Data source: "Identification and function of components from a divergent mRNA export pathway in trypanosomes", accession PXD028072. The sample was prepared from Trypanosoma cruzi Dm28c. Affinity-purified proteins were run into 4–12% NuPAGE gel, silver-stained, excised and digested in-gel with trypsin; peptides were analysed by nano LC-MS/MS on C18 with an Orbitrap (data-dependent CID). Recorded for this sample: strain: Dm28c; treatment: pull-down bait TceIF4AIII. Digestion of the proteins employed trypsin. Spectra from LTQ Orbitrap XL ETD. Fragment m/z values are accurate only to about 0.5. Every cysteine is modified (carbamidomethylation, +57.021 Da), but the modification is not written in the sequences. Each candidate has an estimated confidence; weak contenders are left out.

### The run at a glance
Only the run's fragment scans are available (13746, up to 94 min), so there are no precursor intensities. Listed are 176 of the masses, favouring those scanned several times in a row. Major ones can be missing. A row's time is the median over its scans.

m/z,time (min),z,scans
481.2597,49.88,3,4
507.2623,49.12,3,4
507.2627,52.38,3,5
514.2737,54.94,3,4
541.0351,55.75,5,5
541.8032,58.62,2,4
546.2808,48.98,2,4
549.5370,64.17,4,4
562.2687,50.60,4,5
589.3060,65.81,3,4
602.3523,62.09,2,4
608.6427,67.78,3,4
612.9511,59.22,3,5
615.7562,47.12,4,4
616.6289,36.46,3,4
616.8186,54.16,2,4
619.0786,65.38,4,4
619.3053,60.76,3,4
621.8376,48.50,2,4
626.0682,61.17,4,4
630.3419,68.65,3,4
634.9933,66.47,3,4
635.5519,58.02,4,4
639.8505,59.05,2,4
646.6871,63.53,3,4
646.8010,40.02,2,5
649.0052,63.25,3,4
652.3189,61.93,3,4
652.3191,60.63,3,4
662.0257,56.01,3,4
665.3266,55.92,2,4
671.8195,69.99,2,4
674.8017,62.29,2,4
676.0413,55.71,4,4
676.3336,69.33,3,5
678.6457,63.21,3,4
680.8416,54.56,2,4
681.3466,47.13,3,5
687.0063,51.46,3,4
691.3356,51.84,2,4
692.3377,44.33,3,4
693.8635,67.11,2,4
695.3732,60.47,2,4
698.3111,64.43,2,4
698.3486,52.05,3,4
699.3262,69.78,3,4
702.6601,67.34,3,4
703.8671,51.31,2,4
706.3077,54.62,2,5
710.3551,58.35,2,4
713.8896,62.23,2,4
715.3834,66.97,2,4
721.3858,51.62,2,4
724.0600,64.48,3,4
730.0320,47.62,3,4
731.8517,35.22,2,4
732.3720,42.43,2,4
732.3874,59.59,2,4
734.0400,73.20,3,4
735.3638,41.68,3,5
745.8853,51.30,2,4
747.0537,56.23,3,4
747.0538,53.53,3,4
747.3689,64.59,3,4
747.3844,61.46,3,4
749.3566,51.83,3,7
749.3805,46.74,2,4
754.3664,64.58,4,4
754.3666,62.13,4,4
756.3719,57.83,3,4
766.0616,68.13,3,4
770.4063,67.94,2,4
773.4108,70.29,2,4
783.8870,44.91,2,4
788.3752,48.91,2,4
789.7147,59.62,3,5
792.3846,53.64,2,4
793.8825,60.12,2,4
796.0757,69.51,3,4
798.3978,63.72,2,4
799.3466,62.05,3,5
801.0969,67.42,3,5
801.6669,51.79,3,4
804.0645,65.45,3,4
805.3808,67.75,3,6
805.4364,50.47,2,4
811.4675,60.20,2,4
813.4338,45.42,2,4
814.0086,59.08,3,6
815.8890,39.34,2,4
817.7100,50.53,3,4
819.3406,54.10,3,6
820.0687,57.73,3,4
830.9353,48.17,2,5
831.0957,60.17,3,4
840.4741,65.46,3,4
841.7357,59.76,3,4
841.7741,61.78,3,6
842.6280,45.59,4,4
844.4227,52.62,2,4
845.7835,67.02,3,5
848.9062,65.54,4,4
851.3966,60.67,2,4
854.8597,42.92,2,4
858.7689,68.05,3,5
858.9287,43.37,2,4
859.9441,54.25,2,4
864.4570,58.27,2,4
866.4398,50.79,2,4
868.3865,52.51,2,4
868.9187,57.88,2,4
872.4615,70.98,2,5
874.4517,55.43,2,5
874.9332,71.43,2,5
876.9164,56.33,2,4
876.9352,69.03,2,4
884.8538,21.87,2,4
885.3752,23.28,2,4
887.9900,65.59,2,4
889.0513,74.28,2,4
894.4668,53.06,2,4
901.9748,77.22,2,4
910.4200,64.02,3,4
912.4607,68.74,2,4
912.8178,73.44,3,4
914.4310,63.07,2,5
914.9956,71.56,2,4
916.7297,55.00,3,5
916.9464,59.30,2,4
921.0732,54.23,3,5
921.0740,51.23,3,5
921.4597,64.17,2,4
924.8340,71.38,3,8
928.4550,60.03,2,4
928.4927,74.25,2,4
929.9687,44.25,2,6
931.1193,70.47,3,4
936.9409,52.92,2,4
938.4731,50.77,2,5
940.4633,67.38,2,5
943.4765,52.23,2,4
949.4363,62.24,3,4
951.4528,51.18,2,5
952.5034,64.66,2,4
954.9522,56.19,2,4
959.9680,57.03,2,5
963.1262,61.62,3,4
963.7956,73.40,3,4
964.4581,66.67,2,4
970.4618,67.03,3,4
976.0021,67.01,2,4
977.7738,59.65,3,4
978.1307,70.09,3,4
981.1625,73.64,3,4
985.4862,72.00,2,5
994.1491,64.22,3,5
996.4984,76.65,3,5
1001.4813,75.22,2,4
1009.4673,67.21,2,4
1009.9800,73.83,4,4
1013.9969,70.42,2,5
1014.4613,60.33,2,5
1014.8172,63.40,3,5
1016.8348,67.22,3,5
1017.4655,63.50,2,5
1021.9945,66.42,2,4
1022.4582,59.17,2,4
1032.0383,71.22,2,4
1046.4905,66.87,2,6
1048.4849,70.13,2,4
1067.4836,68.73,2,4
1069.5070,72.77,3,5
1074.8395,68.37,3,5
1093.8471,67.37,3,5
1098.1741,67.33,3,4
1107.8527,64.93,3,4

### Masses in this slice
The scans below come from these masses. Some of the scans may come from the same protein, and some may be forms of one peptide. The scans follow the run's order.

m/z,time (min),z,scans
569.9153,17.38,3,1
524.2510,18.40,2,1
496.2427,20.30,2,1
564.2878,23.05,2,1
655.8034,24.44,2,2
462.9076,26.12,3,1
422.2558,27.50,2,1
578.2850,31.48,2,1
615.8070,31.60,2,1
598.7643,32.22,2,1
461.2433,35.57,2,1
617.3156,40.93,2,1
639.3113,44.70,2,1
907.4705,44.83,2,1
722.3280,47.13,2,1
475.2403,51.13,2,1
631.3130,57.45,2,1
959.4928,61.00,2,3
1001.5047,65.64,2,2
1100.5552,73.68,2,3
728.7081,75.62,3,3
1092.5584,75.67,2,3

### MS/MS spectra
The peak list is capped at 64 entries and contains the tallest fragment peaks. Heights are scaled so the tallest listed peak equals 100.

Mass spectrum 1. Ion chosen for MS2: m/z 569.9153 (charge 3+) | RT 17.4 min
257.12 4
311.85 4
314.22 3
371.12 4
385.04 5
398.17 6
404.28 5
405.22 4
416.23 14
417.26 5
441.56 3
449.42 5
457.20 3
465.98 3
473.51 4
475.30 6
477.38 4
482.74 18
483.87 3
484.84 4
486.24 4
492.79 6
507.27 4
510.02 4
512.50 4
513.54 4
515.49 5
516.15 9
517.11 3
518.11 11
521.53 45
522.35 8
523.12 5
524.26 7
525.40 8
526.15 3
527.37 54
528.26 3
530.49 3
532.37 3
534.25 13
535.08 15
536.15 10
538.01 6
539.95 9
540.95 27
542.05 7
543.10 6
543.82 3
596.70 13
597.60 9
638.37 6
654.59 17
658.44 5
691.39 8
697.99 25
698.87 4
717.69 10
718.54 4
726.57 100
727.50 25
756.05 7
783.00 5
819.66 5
Fragment ions:
404.28: y4
475.30: y5 +A
638.37: y6 +Y
539.95: y10^2
596.70: y11^2 +N
654.59: y12^2 +D
697.99: y13^2 +S
726.57: y14^2 +G
257.12: b3 +AGQ
314.22: b4 +G
516.15: b6 +SD
517.11: b6 iso1
Peptide matches:
- AGQGSDNDTSHYAAASR [0.99]

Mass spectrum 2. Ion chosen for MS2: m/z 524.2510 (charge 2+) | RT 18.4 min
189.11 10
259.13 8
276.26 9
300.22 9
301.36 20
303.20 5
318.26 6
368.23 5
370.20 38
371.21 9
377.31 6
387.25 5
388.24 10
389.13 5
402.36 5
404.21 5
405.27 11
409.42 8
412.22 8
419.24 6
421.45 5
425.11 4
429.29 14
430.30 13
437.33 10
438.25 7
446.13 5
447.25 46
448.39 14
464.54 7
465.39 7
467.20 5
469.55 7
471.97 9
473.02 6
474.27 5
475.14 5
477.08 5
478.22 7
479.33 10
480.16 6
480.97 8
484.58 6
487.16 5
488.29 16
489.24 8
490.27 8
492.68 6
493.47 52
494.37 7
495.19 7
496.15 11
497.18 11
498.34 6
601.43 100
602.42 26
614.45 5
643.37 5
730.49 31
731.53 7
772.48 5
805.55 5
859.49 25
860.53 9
Fragment ions:
276.26: y2 +TR
405.27: y3 +E
601.43: y5 +PV
301.36: y5^2
730.49: y6 +E
859.49: y7 +E
189.11: b2 +TS
318.26: b3 +E
447.25: b4 +E
643.37: b6 +PV
772.48: b7 +E
259.13: y2-NH3
387.25: y3-H2O
388.24: y3-NH3
300.22: b3-H2O
429.29: b4-H2O
419.24: a4
448.39: b4 iso1
602.42: y5 iso1
731.53: y6 iso1
860.53: y7 iso1
Peptide matches:
- TSEEPVETR [0.99]

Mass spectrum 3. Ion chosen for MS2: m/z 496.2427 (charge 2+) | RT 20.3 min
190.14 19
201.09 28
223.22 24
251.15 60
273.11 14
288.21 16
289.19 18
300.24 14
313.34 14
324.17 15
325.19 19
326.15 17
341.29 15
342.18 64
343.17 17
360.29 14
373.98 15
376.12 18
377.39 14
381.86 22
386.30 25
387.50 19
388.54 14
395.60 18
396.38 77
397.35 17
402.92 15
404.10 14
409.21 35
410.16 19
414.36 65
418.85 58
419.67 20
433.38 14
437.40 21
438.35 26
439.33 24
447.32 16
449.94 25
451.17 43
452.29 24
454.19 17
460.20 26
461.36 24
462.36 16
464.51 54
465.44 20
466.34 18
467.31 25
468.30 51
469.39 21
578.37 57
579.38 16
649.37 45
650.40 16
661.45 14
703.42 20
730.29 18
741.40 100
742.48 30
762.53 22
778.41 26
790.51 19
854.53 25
Fragment ions:
289.19: y2 +NR
447.32: y4 +TG
578.37: y5 +M
741.40: y6 +Y
854.53: y7 +L
251.15: b2 +HL
414.36: b3 +Y
703.42: b6 +MTG
396.38: b3-H2O
223.22: a2
386.30: a3
397.35: b3-H2O iso1
579.38: y5 iso1
742.48: y6 iso1
Peptide matches:
- HLYMTGNR [0.95]

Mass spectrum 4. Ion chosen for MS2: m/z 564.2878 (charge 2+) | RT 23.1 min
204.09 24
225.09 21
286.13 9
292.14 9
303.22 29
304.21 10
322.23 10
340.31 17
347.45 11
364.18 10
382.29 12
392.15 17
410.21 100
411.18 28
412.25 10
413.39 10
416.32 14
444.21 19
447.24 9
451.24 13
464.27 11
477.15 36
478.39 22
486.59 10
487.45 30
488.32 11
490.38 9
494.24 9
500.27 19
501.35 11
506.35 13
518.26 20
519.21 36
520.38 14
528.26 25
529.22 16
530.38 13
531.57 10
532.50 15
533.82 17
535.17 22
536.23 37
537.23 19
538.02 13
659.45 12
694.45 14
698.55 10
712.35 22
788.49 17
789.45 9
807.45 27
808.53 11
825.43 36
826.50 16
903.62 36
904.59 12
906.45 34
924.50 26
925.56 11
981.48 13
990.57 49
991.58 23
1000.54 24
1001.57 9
Fragment ions:
204.09: y2 +GK
303.22: y3 +V
416.32: y4 +L
487.45: y5 +A
659.45: y7 +AT
788.49: y8 +E
903.62: y9 +D
990.57: y10 +S
225.09: b2 +HS
340.31: b3 +D
712.35: b7
825.43: b8 +L
924.50: b9 +V
981.48: b10 +G
322.23: b3-H2O
451.24: b4-H2O
807.45: b8-H2O
906.45: b9-H2O
488.32: y5 iso1
789.45: y8 iso1
808.53: b8-H2O iso1
826.50: b8 iso1
904.59: y9 iso1
925.56: b9 iso1
991.58: y10 iso1
Peptide matches:
- HSDEATALVGK [0.99]

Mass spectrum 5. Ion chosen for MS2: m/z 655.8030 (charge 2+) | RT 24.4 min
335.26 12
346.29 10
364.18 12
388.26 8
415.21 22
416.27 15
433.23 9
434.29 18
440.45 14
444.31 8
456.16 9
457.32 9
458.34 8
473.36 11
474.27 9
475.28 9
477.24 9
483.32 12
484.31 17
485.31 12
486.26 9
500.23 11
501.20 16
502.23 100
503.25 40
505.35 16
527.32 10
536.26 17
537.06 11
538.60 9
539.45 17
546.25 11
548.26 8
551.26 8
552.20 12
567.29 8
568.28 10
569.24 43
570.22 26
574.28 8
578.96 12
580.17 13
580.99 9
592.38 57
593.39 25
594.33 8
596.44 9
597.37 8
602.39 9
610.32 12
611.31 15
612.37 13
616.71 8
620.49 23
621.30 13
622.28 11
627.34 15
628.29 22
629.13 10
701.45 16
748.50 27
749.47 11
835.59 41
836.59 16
Fragment ions:
335.26: y2 +CR
434.29: y3 +V
505.35: y4 +A
592.38: y5 +S
748.50: y7 +GV
835.59: y8 +S
548.26: y11^2 +TSA
574.28: y5-H2O
388.26: b4-NH3
701.45: b8-H2O
593.39: y5 iso1
749.47: y7 iso1
836.59: y8 iso1
Peptide matches:
- ESTSASGVSAVCR [0.99]

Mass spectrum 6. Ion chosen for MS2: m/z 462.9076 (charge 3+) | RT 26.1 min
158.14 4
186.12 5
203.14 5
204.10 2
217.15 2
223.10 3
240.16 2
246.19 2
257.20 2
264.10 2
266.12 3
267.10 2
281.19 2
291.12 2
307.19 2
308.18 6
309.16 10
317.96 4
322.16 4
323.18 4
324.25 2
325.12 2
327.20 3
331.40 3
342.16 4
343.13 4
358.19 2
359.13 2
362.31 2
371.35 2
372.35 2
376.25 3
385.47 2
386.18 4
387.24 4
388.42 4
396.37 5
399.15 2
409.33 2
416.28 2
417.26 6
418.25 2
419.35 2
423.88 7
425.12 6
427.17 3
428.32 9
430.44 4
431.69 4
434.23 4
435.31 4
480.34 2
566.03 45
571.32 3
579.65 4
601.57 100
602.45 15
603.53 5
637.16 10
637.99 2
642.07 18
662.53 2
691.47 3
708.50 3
Fragment ions:
566.03: y10^2
601.57: y11^2 +A
637.16: y12^2 +A
186.12: b2 +NA
428.32: b5 +AGN
Peptide matches:
- NAAGNLALDSERR [0.99]

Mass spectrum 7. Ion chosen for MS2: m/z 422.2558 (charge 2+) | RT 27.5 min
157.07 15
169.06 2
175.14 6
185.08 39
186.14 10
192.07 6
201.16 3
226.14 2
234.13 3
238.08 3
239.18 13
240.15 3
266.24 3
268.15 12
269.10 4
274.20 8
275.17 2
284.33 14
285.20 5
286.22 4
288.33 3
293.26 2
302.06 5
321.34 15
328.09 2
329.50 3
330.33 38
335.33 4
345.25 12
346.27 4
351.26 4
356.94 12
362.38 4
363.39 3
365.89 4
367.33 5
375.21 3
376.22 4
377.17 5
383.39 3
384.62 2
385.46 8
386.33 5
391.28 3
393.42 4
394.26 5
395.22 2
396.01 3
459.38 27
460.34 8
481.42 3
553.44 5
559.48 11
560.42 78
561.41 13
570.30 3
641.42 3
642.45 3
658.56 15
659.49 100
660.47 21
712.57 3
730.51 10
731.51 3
Fragment ions:
175.14: y1 +R
274.20: y2 +V
345.25: y3 +A
459.38: y4 +N
560.42: y5 +T
659.49: y6 +V
330.33: y6^2
730.51: y7 +A
185.08: b2 +LA
284.33: b3 +V
385.46: b4 +T
570.30: b6 +NA
642.45: y6-NH3
321.34: y6-H2O^2
712.57: y7-H2O
356.94: y7-H2O^2
266.24: b3-H2O
367.33: b4-H2O
481.42: b5-H2O
553.44: b6-NH3
157.07: a2 or y1-H2O
460.34: y4 iso1
561.41: y5 iso1
660.47: y6 iso1
731.51: y7 iso1
Peptide matches:
- LAVTNAVR [0.99]

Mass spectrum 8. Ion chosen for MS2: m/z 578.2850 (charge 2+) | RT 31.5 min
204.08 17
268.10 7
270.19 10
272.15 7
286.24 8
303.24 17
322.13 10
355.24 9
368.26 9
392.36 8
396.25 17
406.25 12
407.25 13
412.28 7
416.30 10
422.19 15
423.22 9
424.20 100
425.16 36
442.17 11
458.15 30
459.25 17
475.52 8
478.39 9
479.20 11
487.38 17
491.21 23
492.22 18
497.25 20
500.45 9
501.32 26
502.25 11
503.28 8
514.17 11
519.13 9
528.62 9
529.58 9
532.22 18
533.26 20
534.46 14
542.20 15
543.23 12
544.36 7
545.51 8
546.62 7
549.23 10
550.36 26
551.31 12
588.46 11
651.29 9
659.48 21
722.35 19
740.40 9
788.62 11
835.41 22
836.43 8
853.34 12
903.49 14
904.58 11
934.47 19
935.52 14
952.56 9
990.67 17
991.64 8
Compared with scan 4, this peptide measures about 27.99 Da heavier. Recurring here: that scan's y2, y3, y4, y5, y7, y8, y9 and y10. Moved by the same mass: that scan's b3 to 368.26, b7 to 740.40, b8 to 853.34, b9 to 952.56.
Fragment ions:
204.08: y2 +GK
303.24: y3 +V
416.30: y4 +L
487.38: y5 +A
588.46: y6 +T
659.48: y7 +A
788.62: y8 +E
903.49: y9 +D
990.67: y10 +S
368.26: b3 +[+27.9949]-HSD
497.25: b4 +E
740.40: b7 +ATA
853.34: b8 +L
952.56: b9 +V
286.24: y3-NH3
479.20: b4-H2O
651.29: b6-H2O
722.35: b7-H2O
835.41: b8-H2O
934.47: b9-H2O
904.58: y9 iso1
935.52: b9-H2O iso1
Peptide matches:
- [+27.9949]-HSDEATALVGK [0.85]
- another sequence or form [0.15]

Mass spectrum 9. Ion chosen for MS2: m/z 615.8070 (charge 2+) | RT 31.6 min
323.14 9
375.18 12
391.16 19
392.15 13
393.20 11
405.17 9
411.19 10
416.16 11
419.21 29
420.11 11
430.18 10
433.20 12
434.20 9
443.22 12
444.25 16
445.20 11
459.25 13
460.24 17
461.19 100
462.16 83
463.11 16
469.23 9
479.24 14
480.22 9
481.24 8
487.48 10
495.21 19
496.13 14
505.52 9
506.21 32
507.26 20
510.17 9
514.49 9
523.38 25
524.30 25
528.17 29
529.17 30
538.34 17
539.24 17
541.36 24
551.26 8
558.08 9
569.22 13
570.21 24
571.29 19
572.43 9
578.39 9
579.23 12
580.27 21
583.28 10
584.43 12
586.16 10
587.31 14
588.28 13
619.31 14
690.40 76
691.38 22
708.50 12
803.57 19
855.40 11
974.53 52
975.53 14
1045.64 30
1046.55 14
Fragment ions:
391.16: y3 +SER
506.21: y4 +D
619.31: y5 +L
690.40: y6 +A
803.57: y7 +L
974.53: y9 +GN
1045.64: y10 +A
541.36: b6
411.19: b5-NH3
708.50: b8-NH3
523.38: b6-H2O or y10^2
691.38: y6 iso1
975.53: y9 iso1
1046.55: y10 iso1
Peptide matches:
- NAAGNLALDSER [0.99]

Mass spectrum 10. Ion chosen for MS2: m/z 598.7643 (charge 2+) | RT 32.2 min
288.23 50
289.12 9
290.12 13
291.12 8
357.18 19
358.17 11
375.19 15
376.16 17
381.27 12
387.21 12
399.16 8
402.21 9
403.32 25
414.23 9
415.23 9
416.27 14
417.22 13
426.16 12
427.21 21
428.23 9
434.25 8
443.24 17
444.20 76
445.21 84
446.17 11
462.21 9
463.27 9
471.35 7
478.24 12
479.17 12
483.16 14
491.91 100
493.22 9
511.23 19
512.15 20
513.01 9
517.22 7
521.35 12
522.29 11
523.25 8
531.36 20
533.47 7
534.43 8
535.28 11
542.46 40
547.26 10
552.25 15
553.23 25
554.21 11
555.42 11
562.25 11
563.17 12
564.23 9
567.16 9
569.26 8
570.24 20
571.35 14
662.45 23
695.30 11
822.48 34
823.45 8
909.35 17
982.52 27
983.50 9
Fragment ions:
288.23: y2 +IR
403.32: y3 +D
531.36: y4 +Q
662.45: y5 +M
822.48: y6 +C
982.52: y7 +C
491.91: y7^2
542.46: y8^2 +T
375.19: b3 +LTC
535.28: b4 +C
909.35: b7 +MQD
533.47: y8-H2O^2
357.18: b3-H2O
517.22: b4-H2O
823.45: y6 iso1
983.50: y7 iso1
Peptide matches:
- LTCCMQDIR [0.99]

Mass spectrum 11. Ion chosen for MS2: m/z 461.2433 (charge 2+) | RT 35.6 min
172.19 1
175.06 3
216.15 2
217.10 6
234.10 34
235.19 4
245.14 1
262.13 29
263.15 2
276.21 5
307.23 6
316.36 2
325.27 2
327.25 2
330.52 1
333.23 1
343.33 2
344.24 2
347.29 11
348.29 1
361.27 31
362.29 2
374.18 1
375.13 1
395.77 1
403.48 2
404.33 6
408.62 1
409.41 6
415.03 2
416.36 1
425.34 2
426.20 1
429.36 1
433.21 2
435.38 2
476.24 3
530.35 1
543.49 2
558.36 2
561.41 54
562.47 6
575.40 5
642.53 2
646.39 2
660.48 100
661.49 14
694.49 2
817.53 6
Fragment ions:
175.06: y1 +R
276.21: y2 +T
347.29: y3 +A
561.41: y5 +DV
660.48: y6 +V
404.33: y7^2 +F
262.13: b2 +NF
361.27: b3 +V
476.24: b4 +D
575.40: b5 +V
646.39: b6 +A
344.24: b3-NH3
234.10: a2
362.29: b3 iso1
562.47: y5 iso1
661.49: y6 iso1
Peptide matches:
- NFVDVATR [0.99]

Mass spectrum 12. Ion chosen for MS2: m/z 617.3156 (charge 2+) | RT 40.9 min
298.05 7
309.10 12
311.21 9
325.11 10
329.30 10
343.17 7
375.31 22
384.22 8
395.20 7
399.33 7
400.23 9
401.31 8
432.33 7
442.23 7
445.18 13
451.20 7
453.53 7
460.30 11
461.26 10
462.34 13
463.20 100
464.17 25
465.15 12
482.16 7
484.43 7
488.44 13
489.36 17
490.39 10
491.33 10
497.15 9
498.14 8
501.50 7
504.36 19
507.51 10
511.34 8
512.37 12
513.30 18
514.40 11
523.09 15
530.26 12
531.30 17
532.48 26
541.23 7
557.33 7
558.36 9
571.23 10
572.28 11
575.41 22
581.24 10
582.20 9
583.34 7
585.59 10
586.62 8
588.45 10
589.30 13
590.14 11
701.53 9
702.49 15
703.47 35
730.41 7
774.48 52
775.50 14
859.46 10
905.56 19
Fragment ions:
375.31: y3 +SLR
504.36: y4 +E
575.41: y5 +A
703.47: y6 +Q
774.48: y7 +A
905.56: y8 +M
453.53: y8^2
532.48: y10^2 +SA
329.30: b4
460.30: b5 +M
531.30: b6 +A
730.41: b8 +QA
859.46: b9 +E
557.33: y5-H2O
558.36: y5-NH3
311.21: b4-H2O
442.23: b5-H2O
513.30: b6-H2O
432.33: a5
775.50: y7 iso1
Peptide matches:
- GLSAMAQAESLR [0.99]

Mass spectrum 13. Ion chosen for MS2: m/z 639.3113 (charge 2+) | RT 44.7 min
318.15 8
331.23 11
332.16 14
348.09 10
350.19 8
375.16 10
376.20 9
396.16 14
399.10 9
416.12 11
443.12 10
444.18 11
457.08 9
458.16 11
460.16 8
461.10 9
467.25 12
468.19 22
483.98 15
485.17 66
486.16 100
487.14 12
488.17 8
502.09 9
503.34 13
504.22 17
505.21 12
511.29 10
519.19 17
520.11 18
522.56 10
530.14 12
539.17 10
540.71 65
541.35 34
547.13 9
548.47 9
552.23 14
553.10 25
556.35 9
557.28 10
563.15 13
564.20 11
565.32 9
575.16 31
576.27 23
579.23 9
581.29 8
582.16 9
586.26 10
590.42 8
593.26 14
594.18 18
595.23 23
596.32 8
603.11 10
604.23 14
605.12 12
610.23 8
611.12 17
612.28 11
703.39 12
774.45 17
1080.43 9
Fragment ions:
375.16: y3 +SLR
540.71: y10^2
486.16: b5-H2O
504.22: b5 or y4
557.28: b6-H2O or y5-H2O
575.16: y5 or b6
703.39: y6 or b7
774.45: y7 or b8
487.14: b5-H2O iso1
Peptide matches:
- [+27.9949]-GLSAM[+15.9949]AQAESLR [0.75]
- GLS[+27.9949]AM[+15.9949]AQAESLR [0.10]
- another sequence or form [0.15]

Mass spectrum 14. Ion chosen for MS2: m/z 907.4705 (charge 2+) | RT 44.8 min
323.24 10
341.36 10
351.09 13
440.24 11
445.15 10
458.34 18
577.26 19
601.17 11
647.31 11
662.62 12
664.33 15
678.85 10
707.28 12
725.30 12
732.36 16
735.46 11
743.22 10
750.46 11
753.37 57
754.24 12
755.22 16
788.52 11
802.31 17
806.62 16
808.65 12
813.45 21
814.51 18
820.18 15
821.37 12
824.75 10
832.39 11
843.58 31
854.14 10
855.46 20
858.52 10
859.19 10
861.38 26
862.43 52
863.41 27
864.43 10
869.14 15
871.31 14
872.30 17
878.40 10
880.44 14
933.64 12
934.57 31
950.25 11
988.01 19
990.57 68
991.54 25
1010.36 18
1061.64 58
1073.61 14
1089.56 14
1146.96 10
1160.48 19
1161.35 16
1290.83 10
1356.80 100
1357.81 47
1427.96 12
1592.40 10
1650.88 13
Fragment ions:
862.43: y7
933.64: y8 +A
990.57: y9 +G
1061.64: y10 +A
1160.48: y11 +V
1356.80: y13 +PV
678.85: y13^2
1427.96: y14 +A
458.34: b5
753.37: b8 +PVV
440.24: b5-H2O
735.46: b8-H2O
806.62: b9-H2O
934.57: b11-H2O
754.24: b8 iso1
863.41: y7 iso1
991.54: y9 iso1
1161.35: y11 iso1
1357.81: y13 iso1
Peptide matches:
- SVVTAPVVAGAPECESIK [0.99]

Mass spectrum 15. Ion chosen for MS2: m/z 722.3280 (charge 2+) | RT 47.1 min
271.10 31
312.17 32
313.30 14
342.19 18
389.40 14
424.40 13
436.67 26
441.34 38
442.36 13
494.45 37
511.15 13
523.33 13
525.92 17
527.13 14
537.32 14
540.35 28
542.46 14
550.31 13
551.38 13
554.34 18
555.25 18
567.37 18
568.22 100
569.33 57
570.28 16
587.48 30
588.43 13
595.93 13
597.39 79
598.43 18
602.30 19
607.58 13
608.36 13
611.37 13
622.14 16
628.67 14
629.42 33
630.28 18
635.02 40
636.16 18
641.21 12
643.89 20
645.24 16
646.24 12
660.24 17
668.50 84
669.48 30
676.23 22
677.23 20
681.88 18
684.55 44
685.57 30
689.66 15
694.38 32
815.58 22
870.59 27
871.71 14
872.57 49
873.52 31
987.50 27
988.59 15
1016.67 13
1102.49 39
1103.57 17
Fragment ions:
312.17: y2 +HR
441.34: y3 +E
540.35: y4 +V
597.39: y5 +G
668.50: y6 +A
815.58: y7 +F
872.57: y8 +G
987.50: y9 +D
494.45: y9^2
1102.49: y10 +D
587.48: y11^2 +A
643.89: y12^2 +L
271.10: b2 +[+27.9949]-EL
342.19: b3 +A
629.42: b6 +DDG
523.33: y4-NH3
554.34: b5-H2O
611.37: b6-H2O
442.36: y3 iso1
598.43: y5 iso1
630.28: b6 iso1
669.48: y6 iso1
873.52: y8 iso1
988.59: y9 iso1
1103.57: y10 iso1
Peptide matches:
- [+27.9949]-ELADDGFAGVEHR [0.85]
- another sequence or form [0.15]

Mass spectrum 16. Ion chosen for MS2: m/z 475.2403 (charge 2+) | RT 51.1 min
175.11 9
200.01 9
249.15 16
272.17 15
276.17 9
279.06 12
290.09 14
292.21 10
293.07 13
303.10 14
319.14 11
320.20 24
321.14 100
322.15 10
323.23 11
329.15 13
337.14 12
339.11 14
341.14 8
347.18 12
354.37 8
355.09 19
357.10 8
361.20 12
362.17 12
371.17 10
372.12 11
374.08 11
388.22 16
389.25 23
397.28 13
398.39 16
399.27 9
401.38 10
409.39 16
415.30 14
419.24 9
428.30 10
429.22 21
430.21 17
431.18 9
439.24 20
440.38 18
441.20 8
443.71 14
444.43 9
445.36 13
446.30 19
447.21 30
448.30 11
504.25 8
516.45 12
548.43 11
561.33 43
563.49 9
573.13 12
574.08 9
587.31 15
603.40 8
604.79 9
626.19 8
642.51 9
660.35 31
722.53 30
Relative to scan 11, this peptide measures about 27.99 Da heavier. Recurring here: scan 11's y1, y2, y3, y5 and y6. Shifted by that mass: scan 11's b2 to 290.09, b3 to 389.25, b4 to 504.25.
Fragment ions:
175.11: y1 +R
276.17: y2 +T
347.18: y3 +A
446.30: y4 +V
561.33: y5 +D
660.35: y6 +V
290.09: b2 +[+27.9949]-NF
389.25: b3 +V
504.25: b4 +D
428.30: y4-H2O
429.22: y4-NH3
272.17: b2-H2O
371.17: b3-H2O
372.12: b3-NH3
361.20: a3
Peptide matches:
- [+27.9949]-NFVDVATR [0.85]
- another sequence or form [0.15]

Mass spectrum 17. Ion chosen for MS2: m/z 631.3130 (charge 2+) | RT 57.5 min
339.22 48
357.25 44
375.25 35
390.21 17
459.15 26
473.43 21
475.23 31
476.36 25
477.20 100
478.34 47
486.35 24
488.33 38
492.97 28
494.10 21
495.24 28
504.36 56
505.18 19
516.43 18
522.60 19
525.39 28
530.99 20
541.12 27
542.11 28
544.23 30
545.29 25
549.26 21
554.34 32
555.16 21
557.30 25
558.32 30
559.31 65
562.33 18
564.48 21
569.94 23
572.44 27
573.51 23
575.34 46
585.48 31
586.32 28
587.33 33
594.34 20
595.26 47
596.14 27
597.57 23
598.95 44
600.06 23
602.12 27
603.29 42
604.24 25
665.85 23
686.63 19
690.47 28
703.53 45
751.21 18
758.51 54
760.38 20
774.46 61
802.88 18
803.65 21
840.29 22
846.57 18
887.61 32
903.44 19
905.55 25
Relative to scan 12, this peptide measures about 27.99 Da heavier. Shared peaks include scan 12's y3, y4, y5, y6, y7 and y8. Shifted by that mass: that scan's b4 to 357.25, b5 to 488.33, b6 to 559.31, b8 to 758.51.
Fragment ions:
375.25: y3 +SLR
504.36: y4 +E
575.34: y5 +A
703.53: y6 +Q
774.46: y7 +A
905.55: y8 +M
357.25: b4
488.33: b5 +M
559.31: b6 +A
758.51: b8 +QA
486.35: y4-H2O
339.22: b4-H2O
505.18: y4 iso1
Peptide matches:
- [+27.9949]-GLSAMAQAESLR [0.70]
- GLS[+27.9949]AMAQAESLR [0.20]
- another sequence or form [0.10]

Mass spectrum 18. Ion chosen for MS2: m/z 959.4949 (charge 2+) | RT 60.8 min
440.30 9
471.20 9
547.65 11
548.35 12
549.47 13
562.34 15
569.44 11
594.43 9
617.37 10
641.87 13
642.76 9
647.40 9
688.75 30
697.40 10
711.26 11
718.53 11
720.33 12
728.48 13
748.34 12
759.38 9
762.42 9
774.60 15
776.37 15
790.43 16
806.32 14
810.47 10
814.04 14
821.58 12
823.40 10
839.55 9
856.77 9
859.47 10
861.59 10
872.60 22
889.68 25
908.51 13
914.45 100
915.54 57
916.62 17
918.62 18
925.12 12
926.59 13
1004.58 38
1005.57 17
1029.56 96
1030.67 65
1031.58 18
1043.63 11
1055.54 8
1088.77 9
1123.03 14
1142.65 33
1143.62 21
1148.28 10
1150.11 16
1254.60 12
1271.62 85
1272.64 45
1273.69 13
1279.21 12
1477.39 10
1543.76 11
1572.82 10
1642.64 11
Fragment ions:
617.37: y6
688.75: y7 +A
914.45: y9 +PE
1029.56: y10 +D
1142.65: y11 +I
1271.62: y12 +E
821.58: y16^2
548.35: b5
647.40: b6 +V
776.37: b7 +E
889.68: b8 +I
1004.58: b9 +D
1254.60: y12-NH3
748.34: a7
861.59: a8
915.54: y9 iso1
1005.57: b9 iso1
1030.67: y10 iso1
1143.62: y11 iso1
1272.64: y12 iso1
Peptide matches:
- YIVDGVEIDPEANGVLSK [0.90]

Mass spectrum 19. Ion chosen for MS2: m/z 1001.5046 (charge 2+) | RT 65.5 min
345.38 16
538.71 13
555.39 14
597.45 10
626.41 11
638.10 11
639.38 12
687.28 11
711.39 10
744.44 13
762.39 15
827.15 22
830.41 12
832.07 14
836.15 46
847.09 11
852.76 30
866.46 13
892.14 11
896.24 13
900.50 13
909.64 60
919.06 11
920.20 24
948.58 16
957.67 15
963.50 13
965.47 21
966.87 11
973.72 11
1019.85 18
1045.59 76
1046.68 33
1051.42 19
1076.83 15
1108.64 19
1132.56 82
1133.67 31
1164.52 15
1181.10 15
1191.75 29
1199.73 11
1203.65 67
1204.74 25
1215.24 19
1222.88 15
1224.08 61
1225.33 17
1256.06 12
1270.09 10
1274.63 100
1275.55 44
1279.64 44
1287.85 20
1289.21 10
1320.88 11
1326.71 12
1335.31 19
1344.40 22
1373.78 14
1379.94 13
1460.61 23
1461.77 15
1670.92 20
Fragment ions:
345.38: y3 +IGR
762.39: y7
948.58: y8 +W
1045.59: y9 +P
1132.56: y10 +S
1203.65: y11 +A
1274.63: y12 +A
638.10: y12^2
1373.78: y13 +V
687.28: y13^2
1460.61: y14 +S
1670.92: y16 +PI
836.15: y16^2
909.64: y17^2 +F
957.67: b10
744.44: y7-H2O
1046.68: y9 iso1
1133.67: y10 iso1
1204.74: y11 iso1
1275.55: y12 iso1
1461.77: y14 iso1
Peptide matches:
- SPFPISVAASPWSSQDIGR [0.99]

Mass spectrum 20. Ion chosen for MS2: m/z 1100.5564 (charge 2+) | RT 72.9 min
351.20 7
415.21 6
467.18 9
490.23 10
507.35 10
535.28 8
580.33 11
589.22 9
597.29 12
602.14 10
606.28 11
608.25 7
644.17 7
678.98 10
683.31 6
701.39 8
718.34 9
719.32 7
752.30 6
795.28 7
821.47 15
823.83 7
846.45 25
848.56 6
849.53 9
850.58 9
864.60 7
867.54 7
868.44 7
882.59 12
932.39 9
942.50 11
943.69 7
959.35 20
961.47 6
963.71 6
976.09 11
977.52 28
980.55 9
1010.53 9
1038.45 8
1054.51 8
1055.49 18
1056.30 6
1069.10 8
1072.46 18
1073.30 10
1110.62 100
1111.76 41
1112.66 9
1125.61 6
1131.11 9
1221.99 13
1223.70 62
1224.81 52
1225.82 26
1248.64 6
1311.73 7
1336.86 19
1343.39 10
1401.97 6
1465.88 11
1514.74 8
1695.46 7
Fragment ions:
507.35: y9^2
1110.62: y10 +P
1223.70: y11 +L
1336.86: y12 +I
1465.88: y13 +E
606.28: b5
977.52: b8 +EEI
1514.74: b13
589.22: b5-NH3
718.34: b6-NH3
846.45: b7-H2O
959.35: b8-H2O
1072.46: b9-H2O
1073.30: b9-H2O iso1
1111.76: y10 iso1
1224.81: y11 iso1
Peptide matches:
- SM[+15.9949]QNEEEILPDVITVLEPK [0.90]

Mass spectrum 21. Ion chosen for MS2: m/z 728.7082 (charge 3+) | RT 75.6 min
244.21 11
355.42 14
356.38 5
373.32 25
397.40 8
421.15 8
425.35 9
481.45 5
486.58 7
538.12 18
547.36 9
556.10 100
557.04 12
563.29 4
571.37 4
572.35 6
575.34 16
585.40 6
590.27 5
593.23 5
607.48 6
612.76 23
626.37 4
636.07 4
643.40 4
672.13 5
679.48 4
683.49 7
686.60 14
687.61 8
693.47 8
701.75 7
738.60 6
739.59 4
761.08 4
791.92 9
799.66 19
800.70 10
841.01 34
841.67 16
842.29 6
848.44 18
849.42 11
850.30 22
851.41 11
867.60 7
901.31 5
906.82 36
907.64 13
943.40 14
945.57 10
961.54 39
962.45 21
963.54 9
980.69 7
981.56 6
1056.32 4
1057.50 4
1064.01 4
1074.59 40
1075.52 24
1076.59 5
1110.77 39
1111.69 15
Compared with scan 20, the neutral mass is about 16.00 Da lighter. The peaks in common include scan 20's y10. Shifted by that mass: scan 20's b5 to 590.27, b8 to 961.54.
Fragment ions:
244.21: y2 +PK
373.32: y3 +E
585.40: y5 +VL
686.60: y6 +T
799.66: y7 +I
1110.77: y10 +PDV
556.10: y10^2
612.76: y11^2 +L
590.27: b5
848.44: b7 +EE
961.54: b8 +I
1074.59: b9 +L
538.12: b9^2
693.47: b12^2 +PDV
850.30: b15^2 +ITV
906.82: b16^2 +L
572.35: b5-H2O
943.40: b8-H2O
841.01: b15-H2O^2
687.61: y6 iso1
849.42: b7 iso1
962.45: b8 iso1
1075.52: b9 iso1
1111.69: y10 iso1
Peptide matches:
- SMQNEEEILPDVITVLEPK [0.99]

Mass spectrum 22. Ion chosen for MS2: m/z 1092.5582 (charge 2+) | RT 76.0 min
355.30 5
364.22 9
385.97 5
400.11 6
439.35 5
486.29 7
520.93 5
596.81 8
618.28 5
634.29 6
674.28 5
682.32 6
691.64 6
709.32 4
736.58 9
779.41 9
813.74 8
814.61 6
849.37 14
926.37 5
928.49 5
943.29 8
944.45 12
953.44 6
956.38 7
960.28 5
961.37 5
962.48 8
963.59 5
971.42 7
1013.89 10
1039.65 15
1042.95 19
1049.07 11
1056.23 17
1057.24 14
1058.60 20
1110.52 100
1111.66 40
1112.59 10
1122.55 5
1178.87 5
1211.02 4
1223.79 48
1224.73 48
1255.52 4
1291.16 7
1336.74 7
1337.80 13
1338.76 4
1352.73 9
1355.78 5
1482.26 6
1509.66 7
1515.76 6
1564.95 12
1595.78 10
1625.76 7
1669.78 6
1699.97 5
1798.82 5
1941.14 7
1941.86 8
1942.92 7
Compared with scan 20, this peptide measures about 16.00 Da lighter. Recurring here: that scan's y10, y11 and y12.
Fragment ions:
486.29: y4
1013.89: y9
1110.52: y10 +P
1223.79: y11 +L
1336.74: y12 +I
1049.07: y18^2
1941.14: b17
355.30: y3-H2O
943.29: b8-H2O
944.45: b8-NH3
1111.66: y10 iso1
Peptide matches:
- SMQNEEEILPDVITVLEPK [0.90]

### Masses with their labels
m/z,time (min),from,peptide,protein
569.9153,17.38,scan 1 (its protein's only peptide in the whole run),AGQGSDNDTSHYAAASR,Uncharacterized protein (A0A2V2VJ49) (rests on one peptide)
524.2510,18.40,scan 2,TSEEPVETR,Uncharacterized protein (V5BQQ6)
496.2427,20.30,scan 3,HLYMTGNR,Uncharacterized protein (V5BQQ6)
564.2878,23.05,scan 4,HSDEATALVGK,Aminopeptidase (V5BNS5)
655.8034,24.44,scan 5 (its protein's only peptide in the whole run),ESTSASGVSAVCR,U3 small nucleolar RNA-associated protein 6 N-terminal domain-containing protein (V5BDH6) (rests on one peptide)
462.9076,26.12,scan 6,NAAGNLALDSERR,Aminopeptidase (V5BNS5)
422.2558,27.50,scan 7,LAVTNAVR,Aminopeptidase (V5BNS5)
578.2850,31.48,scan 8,[+27.9949]-HSDEATALVGK,Aminopeptidase (V5BNS5)
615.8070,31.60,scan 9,NAAGNLALDSER,Aminopeptidase (V5BNS5)
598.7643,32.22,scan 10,LTCCMQDIR,Uncharacterized protein (V5BQQ6)
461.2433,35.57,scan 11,NFVDVATR,40S ribosomal protein S3 (A0A2V2X1A2)
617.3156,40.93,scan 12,GLSAMAQAESLR,40S ribosomal protein S3 (A0A2V2X1A2)
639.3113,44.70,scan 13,[+27.9949]-GLSAM[+15.9949]AQAESLR (site uncertain),40S ribosomal protein S3 (A0A2V2X1A2)
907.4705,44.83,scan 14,SVVTAPVVAGAPECESIK,Uncharacterized protein (V5BQQ6)
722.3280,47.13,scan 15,[+27.9949]-ELADDGFAGVEHR,40S ribosomal protein S3 (A0A2V2X1A2)
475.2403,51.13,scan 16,[+27.9949]-NFVDVATR,40S ribosomal protein S3 (A0A2V2X1A2)
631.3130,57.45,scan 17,[+27.9949]-GLSAMAQAESLR (site uncertain),40S ribosomal protein S3 (A0A2V2X1A2)
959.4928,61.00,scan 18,YIVDGVEIDPEANGVLSK,Uncharacterized protein (V5BQQ6)
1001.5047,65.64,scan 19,SPFPISVAASPWSSQDIGR,Aminopeptidase (V5BNS5)
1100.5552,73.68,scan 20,SM[+15.9949]QNEEEILPDVITVLEPK,40S ribosomal protein S3 (A0A2V2X1A2)
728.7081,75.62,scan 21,SMQNEEEILPDVITVLEPK,40S ribosomal protein S3 (A0A2V2X1A2)
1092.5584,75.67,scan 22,SMQNEEEILPDVITVLEPK,40S ribosomal protein S3 (A0A2V2X1A2)

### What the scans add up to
- Scans 2, 3, 10, 14 and 18: 5 peptides of Uncharacterized protein (TCDM_02643, V5BQQ6). These scans cover residues 87-94, 263-271, 341-358, 531-548 and 841-849 of its 914 residues.
- Scans 4, 6, 7, 8, 9 and 19: 5 peptides of Aminopeptidase (TCDM_05225, V5BNS5). These scans cover residues 9-27, 67-79, 96-103 and 268-278 of its 584 residues.
- Scans 11, 12, 13, 15, 16, 17, 20, 21 and 22: 4 peptides of 40S ribosomal protein S3 (C3747_193g64, A0A2V2X1A2). These scans cover residues 27-39, 94-105, 165-172 and 192-210 of its 214 residues.